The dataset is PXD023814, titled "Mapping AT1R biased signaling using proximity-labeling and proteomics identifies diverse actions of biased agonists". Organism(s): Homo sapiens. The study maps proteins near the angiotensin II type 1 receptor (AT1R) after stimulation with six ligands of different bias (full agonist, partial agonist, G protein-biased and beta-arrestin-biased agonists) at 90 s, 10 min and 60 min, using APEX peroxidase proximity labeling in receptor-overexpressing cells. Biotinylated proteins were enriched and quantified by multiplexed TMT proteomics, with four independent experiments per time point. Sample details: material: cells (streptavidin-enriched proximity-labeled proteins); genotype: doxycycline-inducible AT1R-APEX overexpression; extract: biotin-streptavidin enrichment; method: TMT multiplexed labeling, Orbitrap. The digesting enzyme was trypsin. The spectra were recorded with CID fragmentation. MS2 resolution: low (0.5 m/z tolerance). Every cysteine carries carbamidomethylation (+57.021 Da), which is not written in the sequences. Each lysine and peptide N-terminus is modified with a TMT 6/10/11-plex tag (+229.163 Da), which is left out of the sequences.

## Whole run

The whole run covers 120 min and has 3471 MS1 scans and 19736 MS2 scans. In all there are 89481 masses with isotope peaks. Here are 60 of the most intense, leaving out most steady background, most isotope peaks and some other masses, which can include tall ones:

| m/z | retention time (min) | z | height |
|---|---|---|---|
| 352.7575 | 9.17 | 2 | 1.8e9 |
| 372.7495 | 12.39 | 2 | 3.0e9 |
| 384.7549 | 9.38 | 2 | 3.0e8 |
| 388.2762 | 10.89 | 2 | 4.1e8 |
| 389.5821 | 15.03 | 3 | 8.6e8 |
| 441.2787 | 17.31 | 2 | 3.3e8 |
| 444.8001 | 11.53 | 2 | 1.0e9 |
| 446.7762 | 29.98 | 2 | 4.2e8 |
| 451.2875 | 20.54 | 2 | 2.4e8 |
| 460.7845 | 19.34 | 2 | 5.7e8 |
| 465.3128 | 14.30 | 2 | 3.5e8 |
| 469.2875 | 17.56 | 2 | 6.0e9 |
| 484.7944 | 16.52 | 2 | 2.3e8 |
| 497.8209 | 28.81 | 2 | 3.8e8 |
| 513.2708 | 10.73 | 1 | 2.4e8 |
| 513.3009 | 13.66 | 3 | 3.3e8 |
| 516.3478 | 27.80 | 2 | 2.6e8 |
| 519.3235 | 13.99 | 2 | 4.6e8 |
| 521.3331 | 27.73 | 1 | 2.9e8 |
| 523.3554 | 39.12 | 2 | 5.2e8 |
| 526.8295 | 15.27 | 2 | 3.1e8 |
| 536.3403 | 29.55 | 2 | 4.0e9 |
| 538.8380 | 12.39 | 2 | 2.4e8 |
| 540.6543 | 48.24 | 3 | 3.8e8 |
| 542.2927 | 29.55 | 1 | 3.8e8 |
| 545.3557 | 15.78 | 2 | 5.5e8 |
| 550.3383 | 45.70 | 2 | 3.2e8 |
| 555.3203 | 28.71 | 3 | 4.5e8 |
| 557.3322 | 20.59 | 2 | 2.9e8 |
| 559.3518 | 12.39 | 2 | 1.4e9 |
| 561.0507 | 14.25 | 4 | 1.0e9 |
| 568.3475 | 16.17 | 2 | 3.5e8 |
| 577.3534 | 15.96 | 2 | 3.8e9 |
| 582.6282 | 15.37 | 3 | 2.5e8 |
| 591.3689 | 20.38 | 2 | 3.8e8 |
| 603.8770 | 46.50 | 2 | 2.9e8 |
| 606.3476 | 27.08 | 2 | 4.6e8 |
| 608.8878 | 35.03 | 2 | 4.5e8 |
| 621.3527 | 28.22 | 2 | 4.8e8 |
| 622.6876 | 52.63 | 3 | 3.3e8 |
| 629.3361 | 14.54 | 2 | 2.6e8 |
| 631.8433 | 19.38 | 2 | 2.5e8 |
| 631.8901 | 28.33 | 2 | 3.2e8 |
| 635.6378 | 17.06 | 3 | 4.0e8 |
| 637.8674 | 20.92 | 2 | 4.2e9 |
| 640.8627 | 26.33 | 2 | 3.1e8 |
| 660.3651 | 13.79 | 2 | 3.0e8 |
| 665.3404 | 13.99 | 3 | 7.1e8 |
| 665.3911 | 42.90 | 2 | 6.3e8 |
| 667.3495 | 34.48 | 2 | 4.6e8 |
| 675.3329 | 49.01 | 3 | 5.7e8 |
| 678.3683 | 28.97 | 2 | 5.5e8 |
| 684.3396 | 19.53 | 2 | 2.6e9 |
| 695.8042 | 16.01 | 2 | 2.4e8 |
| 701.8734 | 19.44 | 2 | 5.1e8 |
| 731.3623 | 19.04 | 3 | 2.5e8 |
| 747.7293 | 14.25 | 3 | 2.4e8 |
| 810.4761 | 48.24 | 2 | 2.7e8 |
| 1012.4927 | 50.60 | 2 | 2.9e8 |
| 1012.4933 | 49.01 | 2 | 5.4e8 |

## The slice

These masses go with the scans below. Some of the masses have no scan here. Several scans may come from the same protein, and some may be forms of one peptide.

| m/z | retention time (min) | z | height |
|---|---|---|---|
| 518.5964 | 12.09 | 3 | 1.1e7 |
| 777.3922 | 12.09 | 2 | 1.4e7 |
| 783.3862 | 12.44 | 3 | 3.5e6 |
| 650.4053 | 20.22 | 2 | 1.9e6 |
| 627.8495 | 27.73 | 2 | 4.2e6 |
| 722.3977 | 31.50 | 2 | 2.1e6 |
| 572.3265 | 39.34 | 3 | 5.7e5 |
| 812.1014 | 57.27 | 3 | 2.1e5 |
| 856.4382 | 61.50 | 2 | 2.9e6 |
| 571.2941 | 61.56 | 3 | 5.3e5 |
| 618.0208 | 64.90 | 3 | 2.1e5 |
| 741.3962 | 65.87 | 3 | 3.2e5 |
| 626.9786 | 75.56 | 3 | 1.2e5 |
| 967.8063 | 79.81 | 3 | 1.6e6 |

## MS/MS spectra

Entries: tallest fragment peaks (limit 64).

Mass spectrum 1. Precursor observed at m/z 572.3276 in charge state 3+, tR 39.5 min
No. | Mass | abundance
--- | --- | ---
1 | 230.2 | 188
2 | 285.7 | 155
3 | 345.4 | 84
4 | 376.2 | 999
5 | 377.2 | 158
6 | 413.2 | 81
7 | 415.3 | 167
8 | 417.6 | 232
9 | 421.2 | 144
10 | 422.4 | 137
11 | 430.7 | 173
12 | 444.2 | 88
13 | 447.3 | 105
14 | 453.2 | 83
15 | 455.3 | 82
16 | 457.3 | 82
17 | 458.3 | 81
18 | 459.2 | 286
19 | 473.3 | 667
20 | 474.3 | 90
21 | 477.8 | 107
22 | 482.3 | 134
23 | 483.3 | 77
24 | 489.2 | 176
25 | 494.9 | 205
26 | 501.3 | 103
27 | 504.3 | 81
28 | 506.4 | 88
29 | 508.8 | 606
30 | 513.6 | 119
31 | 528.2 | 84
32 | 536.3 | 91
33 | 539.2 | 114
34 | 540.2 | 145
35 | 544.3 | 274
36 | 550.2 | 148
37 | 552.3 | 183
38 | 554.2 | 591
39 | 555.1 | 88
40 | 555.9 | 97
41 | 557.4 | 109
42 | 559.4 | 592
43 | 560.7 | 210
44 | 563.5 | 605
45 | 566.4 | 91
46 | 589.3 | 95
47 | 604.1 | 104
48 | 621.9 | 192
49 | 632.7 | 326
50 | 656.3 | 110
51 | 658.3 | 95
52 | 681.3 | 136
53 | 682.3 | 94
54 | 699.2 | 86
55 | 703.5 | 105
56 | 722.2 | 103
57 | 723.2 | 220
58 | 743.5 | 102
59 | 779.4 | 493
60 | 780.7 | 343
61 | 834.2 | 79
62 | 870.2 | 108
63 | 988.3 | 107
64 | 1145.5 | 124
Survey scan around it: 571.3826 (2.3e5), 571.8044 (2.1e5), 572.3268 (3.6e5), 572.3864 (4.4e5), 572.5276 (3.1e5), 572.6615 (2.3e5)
Proposed peptide: ARPWFEEPPK 99%
Protein: PAS domain-containing serine/threonine-protein kinase (PASK, Q96RG2)
Explained peaks:
mz,ion
376.2,y1
473.3,y2
508.8,b6++
554.2,b3
621.9,b8++
552.3,y3-H2O
377.2,y1 13C
285.7,y3++
1145.5,b7
566.4,parent-H2O+++
536.3,b3-H2O
474.3,y2 13C
555.1,b3 13C
444.2,b5++
455.3,y2-H2O
457.3,b2

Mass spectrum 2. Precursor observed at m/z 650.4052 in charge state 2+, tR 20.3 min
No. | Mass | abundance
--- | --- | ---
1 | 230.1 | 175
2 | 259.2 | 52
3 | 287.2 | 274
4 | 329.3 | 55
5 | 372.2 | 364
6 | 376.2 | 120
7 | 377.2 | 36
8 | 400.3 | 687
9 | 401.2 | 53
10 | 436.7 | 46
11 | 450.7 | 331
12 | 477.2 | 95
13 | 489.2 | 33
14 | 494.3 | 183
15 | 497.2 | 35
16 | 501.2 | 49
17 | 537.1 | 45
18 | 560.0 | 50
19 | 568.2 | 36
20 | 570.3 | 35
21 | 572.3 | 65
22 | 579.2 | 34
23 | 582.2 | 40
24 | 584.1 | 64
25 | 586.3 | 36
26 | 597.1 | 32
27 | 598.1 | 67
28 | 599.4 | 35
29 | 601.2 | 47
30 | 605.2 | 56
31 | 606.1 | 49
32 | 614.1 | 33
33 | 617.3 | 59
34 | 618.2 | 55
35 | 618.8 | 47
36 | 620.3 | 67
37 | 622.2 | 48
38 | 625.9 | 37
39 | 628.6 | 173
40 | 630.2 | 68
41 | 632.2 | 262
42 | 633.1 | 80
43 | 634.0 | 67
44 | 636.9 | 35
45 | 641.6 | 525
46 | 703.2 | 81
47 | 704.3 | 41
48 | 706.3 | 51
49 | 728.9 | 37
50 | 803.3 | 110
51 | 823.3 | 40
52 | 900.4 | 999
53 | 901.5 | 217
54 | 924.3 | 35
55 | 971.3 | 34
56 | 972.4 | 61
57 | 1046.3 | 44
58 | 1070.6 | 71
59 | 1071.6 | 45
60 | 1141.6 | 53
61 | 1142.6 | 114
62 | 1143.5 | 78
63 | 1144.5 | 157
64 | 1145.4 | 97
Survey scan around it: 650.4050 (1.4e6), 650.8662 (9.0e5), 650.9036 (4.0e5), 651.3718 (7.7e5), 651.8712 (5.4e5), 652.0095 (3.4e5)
Proposed peptide: GLPPTQTK 99%
Protein: OTU domain-containing protein 7B (OTUD7B, Q6GQQ9)
Explained peaks:
mz,ion
900.4,y6
400.3,b2
641.6,parent-H2O++
372.2,a2
450.7,y6++
287.2,b1
901.5,y6 13C
376.2,y1
803.3,y5
477.2,y2
605.2,y3
401.2,b2 13C
259.2,a1
706.3,y4
823.3,b6
377.2,y1 13C
497.2,b3

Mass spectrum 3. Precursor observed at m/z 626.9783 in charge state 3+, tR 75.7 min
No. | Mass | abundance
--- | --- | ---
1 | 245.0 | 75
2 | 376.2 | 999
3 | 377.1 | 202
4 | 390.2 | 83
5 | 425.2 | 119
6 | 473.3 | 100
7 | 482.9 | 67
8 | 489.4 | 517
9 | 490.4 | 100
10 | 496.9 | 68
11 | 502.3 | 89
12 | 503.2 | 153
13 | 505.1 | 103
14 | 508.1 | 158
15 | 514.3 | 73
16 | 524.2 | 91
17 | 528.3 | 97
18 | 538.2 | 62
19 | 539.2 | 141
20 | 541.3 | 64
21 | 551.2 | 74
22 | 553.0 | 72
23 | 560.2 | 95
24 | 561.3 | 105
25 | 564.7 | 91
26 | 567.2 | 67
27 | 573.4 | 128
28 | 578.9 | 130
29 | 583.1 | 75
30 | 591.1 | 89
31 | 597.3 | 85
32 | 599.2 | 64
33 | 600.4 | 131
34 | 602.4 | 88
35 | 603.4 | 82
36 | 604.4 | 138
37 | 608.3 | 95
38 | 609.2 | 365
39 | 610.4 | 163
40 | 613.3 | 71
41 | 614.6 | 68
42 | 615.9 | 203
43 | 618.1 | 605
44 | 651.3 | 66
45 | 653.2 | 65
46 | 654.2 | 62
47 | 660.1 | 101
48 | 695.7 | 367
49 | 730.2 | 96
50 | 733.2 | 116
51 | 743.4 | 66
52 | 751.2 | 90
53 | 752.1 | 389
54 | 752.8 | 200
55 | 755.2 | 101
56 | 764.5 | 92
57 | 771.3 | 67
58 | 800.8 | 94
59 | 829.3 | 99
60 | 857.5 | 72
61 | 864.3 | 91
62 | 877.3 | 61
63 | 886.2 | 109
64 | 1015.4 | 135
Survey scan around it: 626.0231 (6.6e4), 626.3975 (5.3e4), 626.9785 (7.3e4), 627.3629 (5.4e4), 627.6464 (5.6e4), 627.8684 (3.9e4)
Proposed peptide: CFAFMEMDEIK 99%
Protein: Axin interactor, dorsalization-associated protein (AIDA, Q96BJ3)
Explained peaks:
mz,ion
376.2,y1
618.1,y3
489.4,y2
752.1,b10++
695.7,b9++
377.1,y1 13C
508.1,b6++
1015.4,b6
733.2,y4
886.2,b5
755.2,b4
490.4,y2 13C
608.3,b3
564.7,b7-H2O++
864.3,y5
390.2,b1
245.0,y2++
743.4,b10-H2O++

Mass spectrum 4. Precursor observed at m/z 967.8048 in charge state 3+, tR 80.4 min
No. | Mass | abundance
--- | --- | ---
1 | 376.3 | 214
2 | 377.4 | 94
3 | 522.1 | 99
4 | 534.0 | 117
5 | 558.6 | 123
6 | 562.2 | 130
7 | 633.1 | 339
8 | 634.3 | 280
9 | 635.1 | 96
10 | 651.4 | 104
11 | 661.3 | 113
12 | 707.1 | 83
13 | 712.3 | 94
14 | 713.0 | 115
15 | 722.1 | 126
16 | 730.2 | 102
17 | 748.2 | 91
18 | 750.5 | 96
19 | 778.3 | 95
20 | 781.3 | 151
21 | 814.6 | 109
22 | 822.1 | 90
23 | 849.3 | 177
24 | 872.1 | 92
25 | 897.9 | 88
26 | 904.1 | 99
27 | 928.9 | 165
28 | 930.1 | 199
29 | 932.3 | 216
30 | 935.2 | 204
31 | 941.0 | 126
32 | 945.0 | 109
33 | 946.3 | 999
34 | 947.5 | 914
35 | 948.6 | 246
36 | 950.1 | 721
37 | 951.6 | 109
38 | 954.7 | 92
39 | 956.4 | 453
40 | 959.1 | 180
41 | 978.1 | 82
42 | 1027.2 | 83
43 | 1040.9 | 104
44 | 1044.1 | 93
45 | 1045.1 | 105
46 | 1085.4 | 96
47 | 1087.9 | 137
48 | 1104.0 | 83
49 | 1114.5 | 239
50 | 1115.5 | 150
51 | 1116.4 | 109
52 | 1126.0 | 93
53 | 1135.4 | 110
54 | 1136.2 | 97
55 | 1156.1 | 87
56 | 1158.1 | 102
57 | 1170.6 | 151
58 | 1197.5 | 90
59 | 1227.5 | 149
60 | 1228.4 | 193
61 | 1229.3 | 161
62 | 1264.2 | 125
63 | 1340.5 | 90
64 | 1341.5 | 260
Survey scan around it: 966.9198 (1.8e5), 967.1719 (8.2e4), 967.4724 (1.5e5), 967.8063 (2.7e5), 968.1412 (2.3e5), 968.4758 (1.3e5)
Proposed peptide: YEEYDNAIITMMNHPTDAWK via the M+1 peak 50% / YEEYDN[Deamidated]AIITMMNHPTDAWK 15% / YEEYDNAIITMMN[Deamidated]HPTDAWK 10%
Protein: Clathrin heavy chain 1 (CLTC, Q00610), if the peptide is right
Explained peaks, assuming the first:
mz,ion
946.3,y6
633.1,y3
1114.5,b7
376.3,y1
849.3,y5
781.3,y11++
1115.5,b7 13C
1227.5,b8
562.2,y2
651.4,b3
730.2,y10++ or y4-H2O
522.1,b2
1044.1,y16++
748.2,y4
1197.5,y8
1340.5,b9

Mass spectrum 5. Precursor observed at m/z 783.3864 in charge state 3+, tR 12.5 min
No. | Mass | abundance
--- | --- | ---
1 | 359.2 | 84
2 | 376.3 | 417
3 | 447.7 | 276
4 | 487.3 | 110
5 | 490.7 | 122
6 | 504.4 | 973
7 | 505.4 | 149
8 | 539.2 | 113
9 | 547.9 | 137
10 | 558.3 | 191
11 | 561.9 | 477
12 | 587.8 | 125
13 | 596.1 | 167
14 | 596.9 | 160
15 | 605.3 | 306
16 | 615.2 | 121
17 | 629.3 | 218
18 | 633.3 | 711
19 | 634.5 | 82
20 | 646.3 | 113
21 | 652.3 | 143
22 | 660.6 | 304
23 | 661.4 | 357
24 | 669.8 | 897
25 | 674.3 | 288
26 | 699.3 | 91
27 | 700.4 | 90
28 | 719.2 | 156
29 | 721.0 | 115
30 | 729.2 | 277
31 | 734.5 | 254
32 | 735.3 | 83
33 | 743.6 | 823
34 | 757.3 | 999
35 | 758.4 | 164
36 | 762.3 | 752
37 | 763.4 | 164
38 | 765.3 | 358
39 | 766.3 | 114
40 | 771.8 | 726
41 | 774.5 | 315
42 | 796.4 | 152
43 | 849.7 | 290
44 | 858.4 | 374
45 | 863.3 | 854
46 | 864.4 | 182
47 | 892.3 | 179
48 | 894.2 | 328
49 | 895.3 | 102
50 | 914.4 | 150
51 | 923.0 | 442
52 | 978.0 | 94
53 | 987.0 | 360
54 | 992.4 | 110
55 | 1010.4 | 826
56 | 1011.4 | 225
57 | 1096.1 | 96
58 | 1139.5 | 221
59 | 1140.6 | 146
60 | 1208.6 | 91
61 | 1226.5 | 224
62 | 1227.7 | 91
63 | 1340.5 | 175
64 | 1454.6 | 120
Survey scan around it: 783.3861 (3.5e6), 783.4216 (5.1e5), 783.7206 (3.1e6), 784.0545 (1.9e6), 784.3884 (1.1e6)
Proposed peptide: EAQAQHNNSEFTEEQK 99%
Protein: Axin interactor, dorsalization-associated protein (AIDA, Q96BJ3)
Explained peaks:
mz,ion
757.3,b5
504.4,y2
669.8,b10++
863.3,y5
1010.4,y6
743.6,b11++
762.3,y4
633.3,y3
561.9,b8++
923.0,b14++
376.3,y1
858.4,b13++
987.0,b15++
894.2,b6
605.3,b9++
660.6,b10-H2O++
447.7,b6++
1011.4,y6 13C
1226.5,y8
1139.5,y7
629.3,b4
558.3,b3
864.4,y5 13C
1340.5,y9
596.1,b9-H2O++
758.4,b5 13C
763.4,y4 13C
796.4,y11++
505.4,y2 13C
1140.6,y7 13C
615.2,y3-H2O
1454.6,y10
992.4,y6-H2O
895.3,b6 13C
978.0,b15-H2O++
1227.7,y8 13C
359.2,b1

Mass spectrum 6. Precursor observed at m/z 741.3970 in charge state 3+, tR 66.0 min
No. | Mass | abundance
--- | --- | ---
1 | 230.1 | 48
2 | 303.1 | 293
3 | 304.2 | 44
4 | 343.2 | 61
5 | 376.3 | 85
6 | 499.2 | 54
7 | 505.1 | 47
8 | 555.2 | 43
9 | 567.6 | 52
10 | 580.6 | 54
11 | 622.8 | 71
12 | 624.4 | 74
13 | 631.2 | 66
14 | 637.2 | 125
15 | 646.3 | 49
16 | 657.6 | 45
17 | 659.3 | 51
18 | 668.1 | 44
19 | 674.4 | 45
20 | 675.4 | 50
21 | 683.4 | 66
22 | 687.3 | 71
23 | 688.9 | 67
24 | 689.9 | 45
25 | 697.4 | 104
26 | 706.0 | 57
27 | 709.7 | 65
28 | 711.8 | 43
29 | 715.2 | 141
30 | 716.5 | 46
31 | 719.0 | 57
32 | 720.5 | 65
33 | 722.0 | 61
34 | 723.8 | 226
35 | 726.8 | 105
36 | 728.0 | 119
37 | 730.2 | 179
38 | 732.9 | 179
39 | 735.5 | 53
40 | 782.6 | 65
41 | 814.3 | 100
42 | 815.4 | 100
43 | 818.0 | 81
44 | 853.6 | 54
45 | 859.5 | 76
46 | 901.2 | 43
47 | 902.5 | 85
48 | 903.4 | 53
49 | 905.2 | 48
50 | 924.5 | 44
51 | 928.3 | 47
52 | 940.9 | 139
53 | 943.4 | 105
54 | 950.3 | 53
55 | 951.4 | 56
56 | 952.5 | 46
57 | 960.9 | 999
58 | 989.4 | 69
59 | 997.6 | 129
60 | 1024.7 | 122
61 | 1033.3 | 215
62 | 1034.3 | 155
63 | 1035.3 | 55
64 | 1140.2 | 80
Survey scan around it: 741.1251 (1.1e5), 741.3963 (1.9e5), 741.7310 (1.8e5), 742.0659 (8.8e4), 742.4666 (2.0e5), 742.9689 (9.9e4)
Proposed peptide: LASTLVHLGEYQAAVDGAR with a sodium ion in place of a proton (+21.982 Da) (unlocalised) 90%
Protein: Clathrin heavy chain 1 (CLTC, Q00610)
Explained peaks:
mz,ion
960.9,b16++
303.1,y3
715.2,b5
940.9,y18++
637.2,b10++
1024.7,b18++
697.4,b5-H2O
814.3,b6
818.0,b13++
343.2,b1
951.4,b7
950.3,y9
659.3,y7

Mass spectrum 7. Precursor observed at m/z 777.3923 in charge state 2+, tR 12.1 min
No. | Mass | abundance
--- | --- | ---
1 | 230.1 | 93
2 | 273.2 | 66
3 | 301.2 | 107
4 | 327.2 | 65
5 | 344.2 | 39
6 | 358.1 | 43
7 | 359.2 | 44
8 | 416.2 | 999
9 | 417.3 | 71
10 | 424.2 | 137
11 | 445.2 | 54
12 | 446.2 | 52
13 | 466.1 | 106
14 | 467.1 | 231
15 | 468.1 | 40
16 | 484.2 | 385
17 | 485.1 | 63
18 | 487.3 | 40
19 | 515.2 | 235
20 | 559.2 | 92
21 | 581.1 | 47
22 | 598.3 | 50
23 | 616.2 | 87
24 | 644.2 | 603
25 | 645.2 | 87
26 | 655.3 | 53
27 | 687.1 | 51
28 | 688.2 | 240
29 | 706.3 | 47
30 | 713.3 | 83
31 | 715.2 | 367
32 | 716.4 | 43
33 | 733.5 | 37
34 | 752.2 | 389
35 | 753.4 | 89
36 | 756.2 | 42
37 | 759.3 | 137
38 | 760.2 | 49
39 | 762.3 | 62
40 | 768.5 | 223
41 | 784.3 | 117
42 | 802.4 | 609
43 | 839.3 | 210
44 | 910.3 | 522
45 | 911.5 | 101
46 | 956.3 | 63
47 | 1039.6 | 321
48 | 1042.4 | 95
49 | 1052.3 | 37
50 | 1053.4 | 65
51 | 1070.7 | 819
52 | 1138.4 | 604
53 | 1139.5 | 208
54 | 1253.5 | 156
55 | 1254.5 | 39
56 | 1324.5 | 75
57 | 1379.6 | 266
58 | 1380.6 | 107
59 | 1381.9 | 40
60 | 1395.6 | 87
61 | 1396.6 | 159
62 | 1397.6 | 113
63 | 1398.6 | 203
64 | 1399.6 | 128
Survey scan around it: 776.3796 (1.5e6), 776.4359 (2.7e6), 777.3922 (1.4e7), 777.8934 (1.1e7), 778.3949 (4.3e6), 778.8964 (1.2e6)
Proposed peptide: ADVEASPGNPPDR 99%
Protein: Transmembrane protein 51 (TMEM51, Q9NW97)
Explained peaks:
mz,ion
416.2,b2
1070.7,b9
802.4,b6
1138.4,y11
644.2,b4
910.3,y9
752.2,y7
484.2,y4
715.2,b5
1039.6,y10
1379.6,b12
515.2,b3
467.1,y4-NH3
768.5,parent-H2O++
839.3,y8
1139.5,y11 13C
1253.5,y12
784.3,b6-H2O
301.2,b1
1380.6,b12 13C
466.1,y4-H2O
911.5,y9 13C
1042.4,a9
753.4,y7 13C
645.2,b4 13C
616.2,a4
417.3,b2 13C
1053.4,b9-NH3
485.1,y4 13C
956.3,b8
655.3,y6
598.3,y5
581.1,y5-NH3
716.4,b5 13C
468.1,y4-NH3 13C
487.3,a3
1254.5,y12 13C
1052.3,b9-H2O

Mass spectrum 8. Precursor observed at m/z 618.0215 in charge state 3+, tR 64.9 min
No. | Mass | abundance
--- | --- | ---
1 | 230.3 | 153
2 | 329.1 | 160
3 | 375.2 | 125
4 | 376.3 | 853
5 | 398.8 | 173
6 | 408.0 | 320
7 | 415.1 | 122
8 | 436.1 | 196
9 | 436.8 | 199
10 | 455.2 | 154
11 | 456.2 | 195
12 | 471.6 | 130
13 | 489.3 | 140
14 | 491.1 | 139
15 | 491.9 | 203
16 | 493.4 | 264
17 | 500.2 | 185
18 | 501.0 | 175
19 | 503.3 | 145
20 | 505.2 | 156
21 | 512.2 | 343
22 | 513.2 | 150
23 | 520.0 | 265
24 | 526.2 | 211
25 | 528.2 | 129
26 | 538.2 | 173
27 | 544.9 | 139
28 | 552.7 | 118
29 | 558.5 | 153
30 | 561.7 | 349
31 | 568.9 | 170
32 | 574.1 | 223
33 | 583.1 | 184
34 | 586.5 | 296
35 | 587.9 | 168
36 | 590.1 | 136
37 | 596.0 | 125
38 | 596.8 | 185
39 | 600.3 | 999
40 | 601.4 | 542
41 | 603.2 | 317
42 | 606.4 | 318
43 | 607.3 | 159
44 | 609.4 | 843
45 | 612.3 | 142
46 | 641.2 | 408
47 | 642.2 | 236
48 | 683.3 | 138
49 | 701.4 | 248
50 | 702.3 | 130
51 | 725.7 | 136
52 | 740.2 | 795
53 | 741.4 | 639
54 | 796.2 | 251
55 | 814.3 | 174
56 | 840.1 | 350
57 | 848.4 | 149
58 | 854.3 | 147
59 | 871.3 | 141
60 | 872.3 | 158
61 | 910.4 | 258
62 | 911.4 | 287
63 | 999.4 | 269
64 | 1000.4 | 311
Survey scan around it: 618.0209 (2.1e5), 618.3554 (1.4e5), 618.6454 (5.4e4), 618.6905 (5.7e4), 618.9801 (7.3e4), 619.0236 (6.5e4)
Proposed peptide: VLGDSLGAGIVEHLSR 99%
Protein: Excitatory amino acid transporter 1 (SLC1A3, P43003)
Explained peaks:
mz,ion
740.2,y6
641.2,y5
512.2,y4
606.4,b11++
999.4,b9
520.0,y10++
910.4,y8
701.4,b5
456.2,y8++
500.2,b9++
814.3,b6
329.1,b1
513.2,y4 13C
491.1,y9++ or b9-H2O++
683.3,b5-H2O
702.3,b5 13C
471.6,b8++
375.2,y3

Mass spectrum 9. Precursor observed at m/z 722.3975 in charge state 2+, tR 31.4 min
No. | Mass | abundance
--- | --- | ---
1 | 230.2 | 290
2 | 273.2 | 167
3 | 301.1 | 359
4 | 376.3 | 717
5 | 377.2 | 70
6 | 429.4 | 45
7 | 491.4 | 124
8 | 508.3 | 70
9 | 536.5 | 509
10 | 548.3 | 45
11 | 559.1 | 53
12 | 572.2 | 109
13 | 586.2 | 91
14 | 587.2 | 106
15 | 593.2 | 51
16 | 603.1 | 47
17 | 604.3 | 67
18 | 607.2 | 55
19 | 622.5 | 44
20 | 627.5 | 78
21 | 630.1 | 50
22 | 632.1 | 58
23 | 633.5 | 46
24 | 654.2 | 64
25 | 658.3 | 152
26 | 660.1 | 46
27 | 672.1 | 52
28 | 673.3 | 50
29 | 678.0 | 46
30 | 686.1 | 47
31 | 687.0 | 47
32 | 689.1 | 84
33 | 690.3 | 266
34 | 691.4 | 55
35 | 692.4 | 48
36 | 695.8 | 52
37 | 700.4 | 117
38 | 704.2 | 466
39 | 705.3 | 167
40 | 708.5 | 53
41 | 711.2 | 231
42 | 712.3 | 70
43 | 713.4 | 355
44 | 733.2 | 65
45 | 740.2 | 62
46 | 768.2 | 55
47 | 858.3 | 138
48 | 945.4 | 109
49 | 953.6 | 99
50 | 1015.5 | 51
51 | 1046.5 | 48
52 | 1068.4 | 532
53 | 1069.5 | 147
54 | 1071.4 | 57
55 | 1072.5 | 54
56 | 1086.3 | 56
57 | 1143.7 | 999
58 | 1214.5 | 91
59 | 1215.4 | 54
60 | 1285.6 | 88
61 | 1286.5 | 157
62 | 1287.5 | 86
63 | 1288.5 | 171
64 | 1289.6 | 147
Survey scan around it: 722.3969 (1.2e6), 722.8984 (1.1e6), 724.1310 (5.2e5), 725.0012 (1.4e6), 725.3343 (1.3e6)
Proposed peptide: APTSFGYDK 99%
Protein: Interferon gamma receptor 1 (IFNGR1, P15260)
Explained peaks:
mz,ion
1143.7,y8
376.3,y1
1068.4,b8
301.1,b1
713.4,parent-H2O++
711.2,y4
273.2,a1
1069.5,b8 13C
858.3,y5
491.4,y2
945.4,y6
572.2,y8++
953.6,b7
586.2,b4
712.3,y4 13C
377.2,y1 13C
733.2,b5
654.2,y3
1046.5,y7

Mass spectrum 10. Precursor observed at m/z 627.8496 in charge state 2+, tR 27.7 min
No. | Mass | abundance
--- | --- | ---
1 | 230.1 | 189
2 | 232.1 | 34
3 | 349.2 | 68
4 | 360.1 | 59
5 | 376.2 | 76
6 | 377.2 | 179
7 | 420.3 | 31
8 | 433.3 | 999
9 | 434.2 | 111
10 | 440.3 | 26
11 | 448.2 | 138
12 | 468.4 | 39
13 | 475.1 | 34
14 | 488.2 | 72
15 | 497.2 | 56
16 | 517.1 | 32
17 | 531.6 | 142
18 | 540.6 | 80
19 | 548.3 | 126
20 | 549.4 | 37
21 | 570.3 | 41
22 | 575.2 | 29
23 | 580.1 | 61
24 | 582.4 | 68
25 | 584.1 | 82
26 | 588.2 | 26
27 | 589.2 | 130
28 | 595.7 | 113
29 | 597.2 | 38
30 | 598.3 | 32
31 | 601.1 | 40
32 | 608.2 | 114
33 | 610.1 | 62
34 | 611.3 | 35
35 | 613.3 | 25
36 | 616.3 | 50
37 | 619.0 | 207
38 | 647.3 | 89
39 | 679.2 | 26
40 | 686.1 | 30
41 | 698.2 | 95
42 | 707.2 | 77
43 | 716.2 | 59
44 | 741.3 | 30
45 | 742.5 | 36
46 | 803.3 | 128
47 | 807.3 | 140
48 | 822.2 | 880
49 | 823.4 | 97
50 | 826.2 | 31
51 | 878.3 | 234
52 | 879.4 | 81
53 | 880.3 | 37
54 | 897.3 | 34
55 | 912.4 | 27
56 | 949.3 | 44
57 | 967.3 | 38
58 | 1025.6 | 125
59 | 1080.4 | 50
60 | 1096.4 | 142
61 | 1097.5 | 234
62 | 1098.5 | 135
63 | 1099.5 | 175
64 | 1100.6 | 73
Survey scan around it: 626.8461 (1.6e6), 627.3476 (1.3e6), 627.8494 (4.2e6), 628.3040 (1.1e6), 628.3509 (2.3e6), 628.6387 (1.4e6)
Proposed peptide: FACVDGK 99%
Protein: Clathrin heavy chain 1 (CLTC, Q00610)
Explained peaks:
mz,ion
433.3,y2
822.2,b5
878.3,y6
619.0,parent-H2O++
377.2,b1
807.3,y5
448.2,b2
548.3,y3
608.2,b3
434.2,y2 13C
823.4,b5 13C
647.3,y4
707.2,b4
376.2,y1
349.2,a1
580.1,a3
549.4,y3 13C
420.3,a2

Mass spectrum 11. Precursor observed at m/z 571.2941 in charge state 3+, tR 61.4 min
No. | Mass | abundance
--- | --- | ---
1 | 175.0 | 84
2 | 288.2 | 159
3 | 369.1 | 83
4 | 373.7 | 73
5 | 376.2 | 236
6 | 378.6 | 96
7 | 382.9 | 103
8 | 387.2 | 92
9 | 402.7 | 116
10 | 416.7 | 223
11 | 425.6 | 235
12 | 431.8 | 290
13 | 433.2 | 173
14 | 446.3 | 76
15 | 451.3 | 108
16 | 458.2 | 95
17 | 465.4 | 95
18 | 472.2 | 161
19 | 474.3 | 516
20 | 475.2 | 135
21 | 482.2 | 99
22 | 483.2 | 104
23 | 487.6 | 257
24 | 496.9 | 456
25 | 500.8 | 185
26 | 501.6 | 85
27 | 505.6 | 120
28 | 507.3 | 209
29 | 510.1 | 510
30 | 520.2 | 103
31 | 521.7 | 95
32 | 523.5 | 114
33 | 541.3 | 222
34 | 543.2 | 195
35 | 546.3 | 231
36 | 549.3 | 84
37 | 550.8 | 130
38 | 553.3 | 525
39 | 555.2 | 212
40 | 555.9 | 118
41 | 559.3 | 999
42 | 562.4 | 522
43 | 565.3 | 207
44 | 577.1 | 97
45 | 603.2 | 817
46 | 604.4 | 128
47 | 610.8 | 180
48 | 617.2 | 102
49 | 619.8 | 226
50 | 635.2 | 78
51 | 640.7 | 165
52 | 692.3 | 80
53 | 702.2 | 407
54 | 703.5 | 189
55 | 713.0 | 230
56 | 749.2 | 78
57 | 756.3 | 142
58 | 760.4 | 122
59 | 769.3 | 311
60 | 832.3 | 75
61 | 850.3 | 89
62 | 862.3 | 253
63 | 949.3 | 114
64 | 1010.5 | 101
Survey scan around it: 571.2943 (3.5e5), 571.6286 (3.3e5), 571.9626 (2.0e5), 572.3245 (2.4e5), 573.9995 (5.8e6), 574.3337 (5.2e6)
Proposed peptide: AYLDGTCVEWLR 99%
Protein: HLA class I histocompatibility antigen, A alpha chain (HLA-A, P04439)
Explained peaks:
mz,ion
559.3,b3-H2O or y9-H2O++
603.2,y4
474.3,y3
496.9,b7-H2O++
702.2,y5
769.3,b11++
431.8,y6++
862.3,y6
425.6,b6++
546.3,b8-H2O++
713.0,b10++
619.8,b9++
555.2,b8++
288.2,y2
475.2,y3 13C
604.4,y4 13C
760.4,b11-H2O++
505.6,b7++
1010.5,b7
482.2,y7++
577.1,b3
850.3,b6
549.3,a3
175.0,y1
692.3,b4
749.2,b5
446.3,b2-H2O
832.3,b6-H2O

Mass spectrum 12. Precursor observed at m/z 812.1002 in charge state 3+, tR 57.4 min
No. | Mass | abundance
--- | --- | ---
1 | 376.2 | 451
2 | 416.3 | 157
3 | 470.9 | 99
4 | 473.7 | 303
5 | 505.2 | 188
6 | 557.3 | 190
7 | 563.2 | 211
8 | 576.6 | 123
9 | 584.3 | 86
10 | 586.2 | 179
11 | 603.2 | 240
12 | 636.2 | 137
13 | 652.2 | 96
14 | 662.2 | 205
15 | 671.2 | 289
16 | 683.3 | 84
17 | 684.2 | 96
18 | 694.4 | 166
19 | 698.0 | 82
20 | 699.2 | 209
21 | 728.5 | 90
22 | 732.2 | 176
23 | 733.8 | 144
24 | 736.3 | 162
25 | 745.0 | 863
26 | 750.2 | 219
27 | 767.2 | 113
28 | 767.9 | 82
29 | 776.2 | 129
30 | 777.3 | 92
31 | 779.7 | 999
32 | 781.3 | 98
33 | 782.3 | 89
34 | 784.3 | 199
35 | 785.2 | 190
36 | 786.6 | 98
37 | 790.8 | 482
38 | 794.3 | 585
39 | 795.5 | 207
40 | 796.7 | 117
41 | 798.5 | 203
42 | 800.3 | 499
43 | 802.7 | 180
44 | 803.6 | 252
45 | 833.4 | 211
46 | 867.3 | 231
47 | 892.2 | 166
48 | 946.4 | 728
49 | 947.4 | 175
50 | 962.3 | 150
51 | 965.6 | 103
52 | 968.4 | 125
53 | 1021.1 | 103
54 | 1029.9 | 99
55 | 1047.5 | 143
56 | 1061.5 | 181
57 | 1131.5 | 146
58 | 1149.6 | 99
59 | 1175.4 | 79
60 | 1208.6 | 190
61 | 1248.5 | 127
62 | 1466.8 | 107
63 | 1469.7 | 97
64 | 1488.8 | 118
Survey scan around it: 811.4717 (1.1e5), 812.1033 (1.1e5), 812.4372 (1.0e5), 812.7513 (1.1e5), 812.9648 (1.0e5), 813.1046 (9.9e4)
Proposed peptide: APCLPVTYQQTPVNMEK 99%
Protein: Mitotic checkpoint serine/threonine-protein kinase BUB1 (BUB1, O43683)
Explained peaks:
mz,ion
745.0,b11++
946.4,y6
376.2,y1
473.7,y6++
671.2,b4
867.3,b6
750.2,y4
784.3,y11++ or b12-H2O++
557.3,b8-H2O++
505.2,y2
947.4,y6 13C
694.4,b10++
1131.5,b8
733.8,y10++
1047.5,y7
636.2,y3
968.4,b7
965.6,b15++
1029.9,b16++
652.2,y9++
1175.4,y8

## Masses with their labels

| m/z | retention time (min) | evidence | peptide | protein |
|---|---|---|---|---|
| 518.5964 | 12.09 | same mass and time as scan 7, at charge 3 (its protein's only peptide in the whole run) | ADVEASPGNPPDR | TMEM51 (rests on one peptide) |
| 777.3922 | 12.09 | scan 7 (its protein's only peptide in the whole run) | ADVEASPGNPPDR | TMEM51 (rests on one peptide) |
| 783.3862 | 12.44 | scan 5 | EAQAQHNNSEFTEEQK | AIDA |
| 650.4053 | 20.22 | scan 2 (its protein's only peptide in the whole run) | GLPPTQTK | OTUD7B (rests on one peptide) |
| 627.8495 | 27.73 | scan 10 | FACVDGK | CLTC |
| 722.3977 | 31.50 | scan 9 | APTSFGYDK | IFNGR1 |
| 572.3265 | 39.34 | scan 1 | ARPWFEEPPK | PASK |
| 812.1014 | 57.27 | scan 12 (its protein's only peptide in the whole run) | APCLPVTYQQTPVNMEK | BUB1 (rests on one peptide) |
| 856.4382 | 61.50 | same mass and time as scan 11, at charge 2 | AYLDGTCVEWLR | HLA-A |
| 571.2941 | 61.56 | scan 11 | AYLDGTCVEWLR | HLA-A |
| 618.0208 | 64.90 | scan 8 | VLGDSLGAGIVEHLSR | SLC1A3 |
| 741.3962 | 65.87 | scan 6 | LASTLVHLGEYQAAVDGAR with a sodium ion in place of a proton (+21.982 Da) (unlocalised) | CLTC |
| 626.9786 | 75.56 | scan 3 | CFAFMEMDEIK | AIDA |
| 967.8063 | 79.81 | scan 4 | YEEYDNAIITMMNHPTDAWK via the M+1 peak (only a guess) | CLTC, if the peptide is right |

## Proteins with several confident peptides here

- Scans 3 and 5: 2 peptides of Axin interactor, dorsalization-associated protein (AIDA, Q96BJ3). These scans cover residues 45-60 and 257-267 of its 306 residues.
- Scans 6 and 10: 2 peptides of Clathrin heavy chain 1 (CLTC, Q00610). These scans cover residues 1227-1245 and 1258-1264 of its 1675 residues. Scan 4 may belong here too.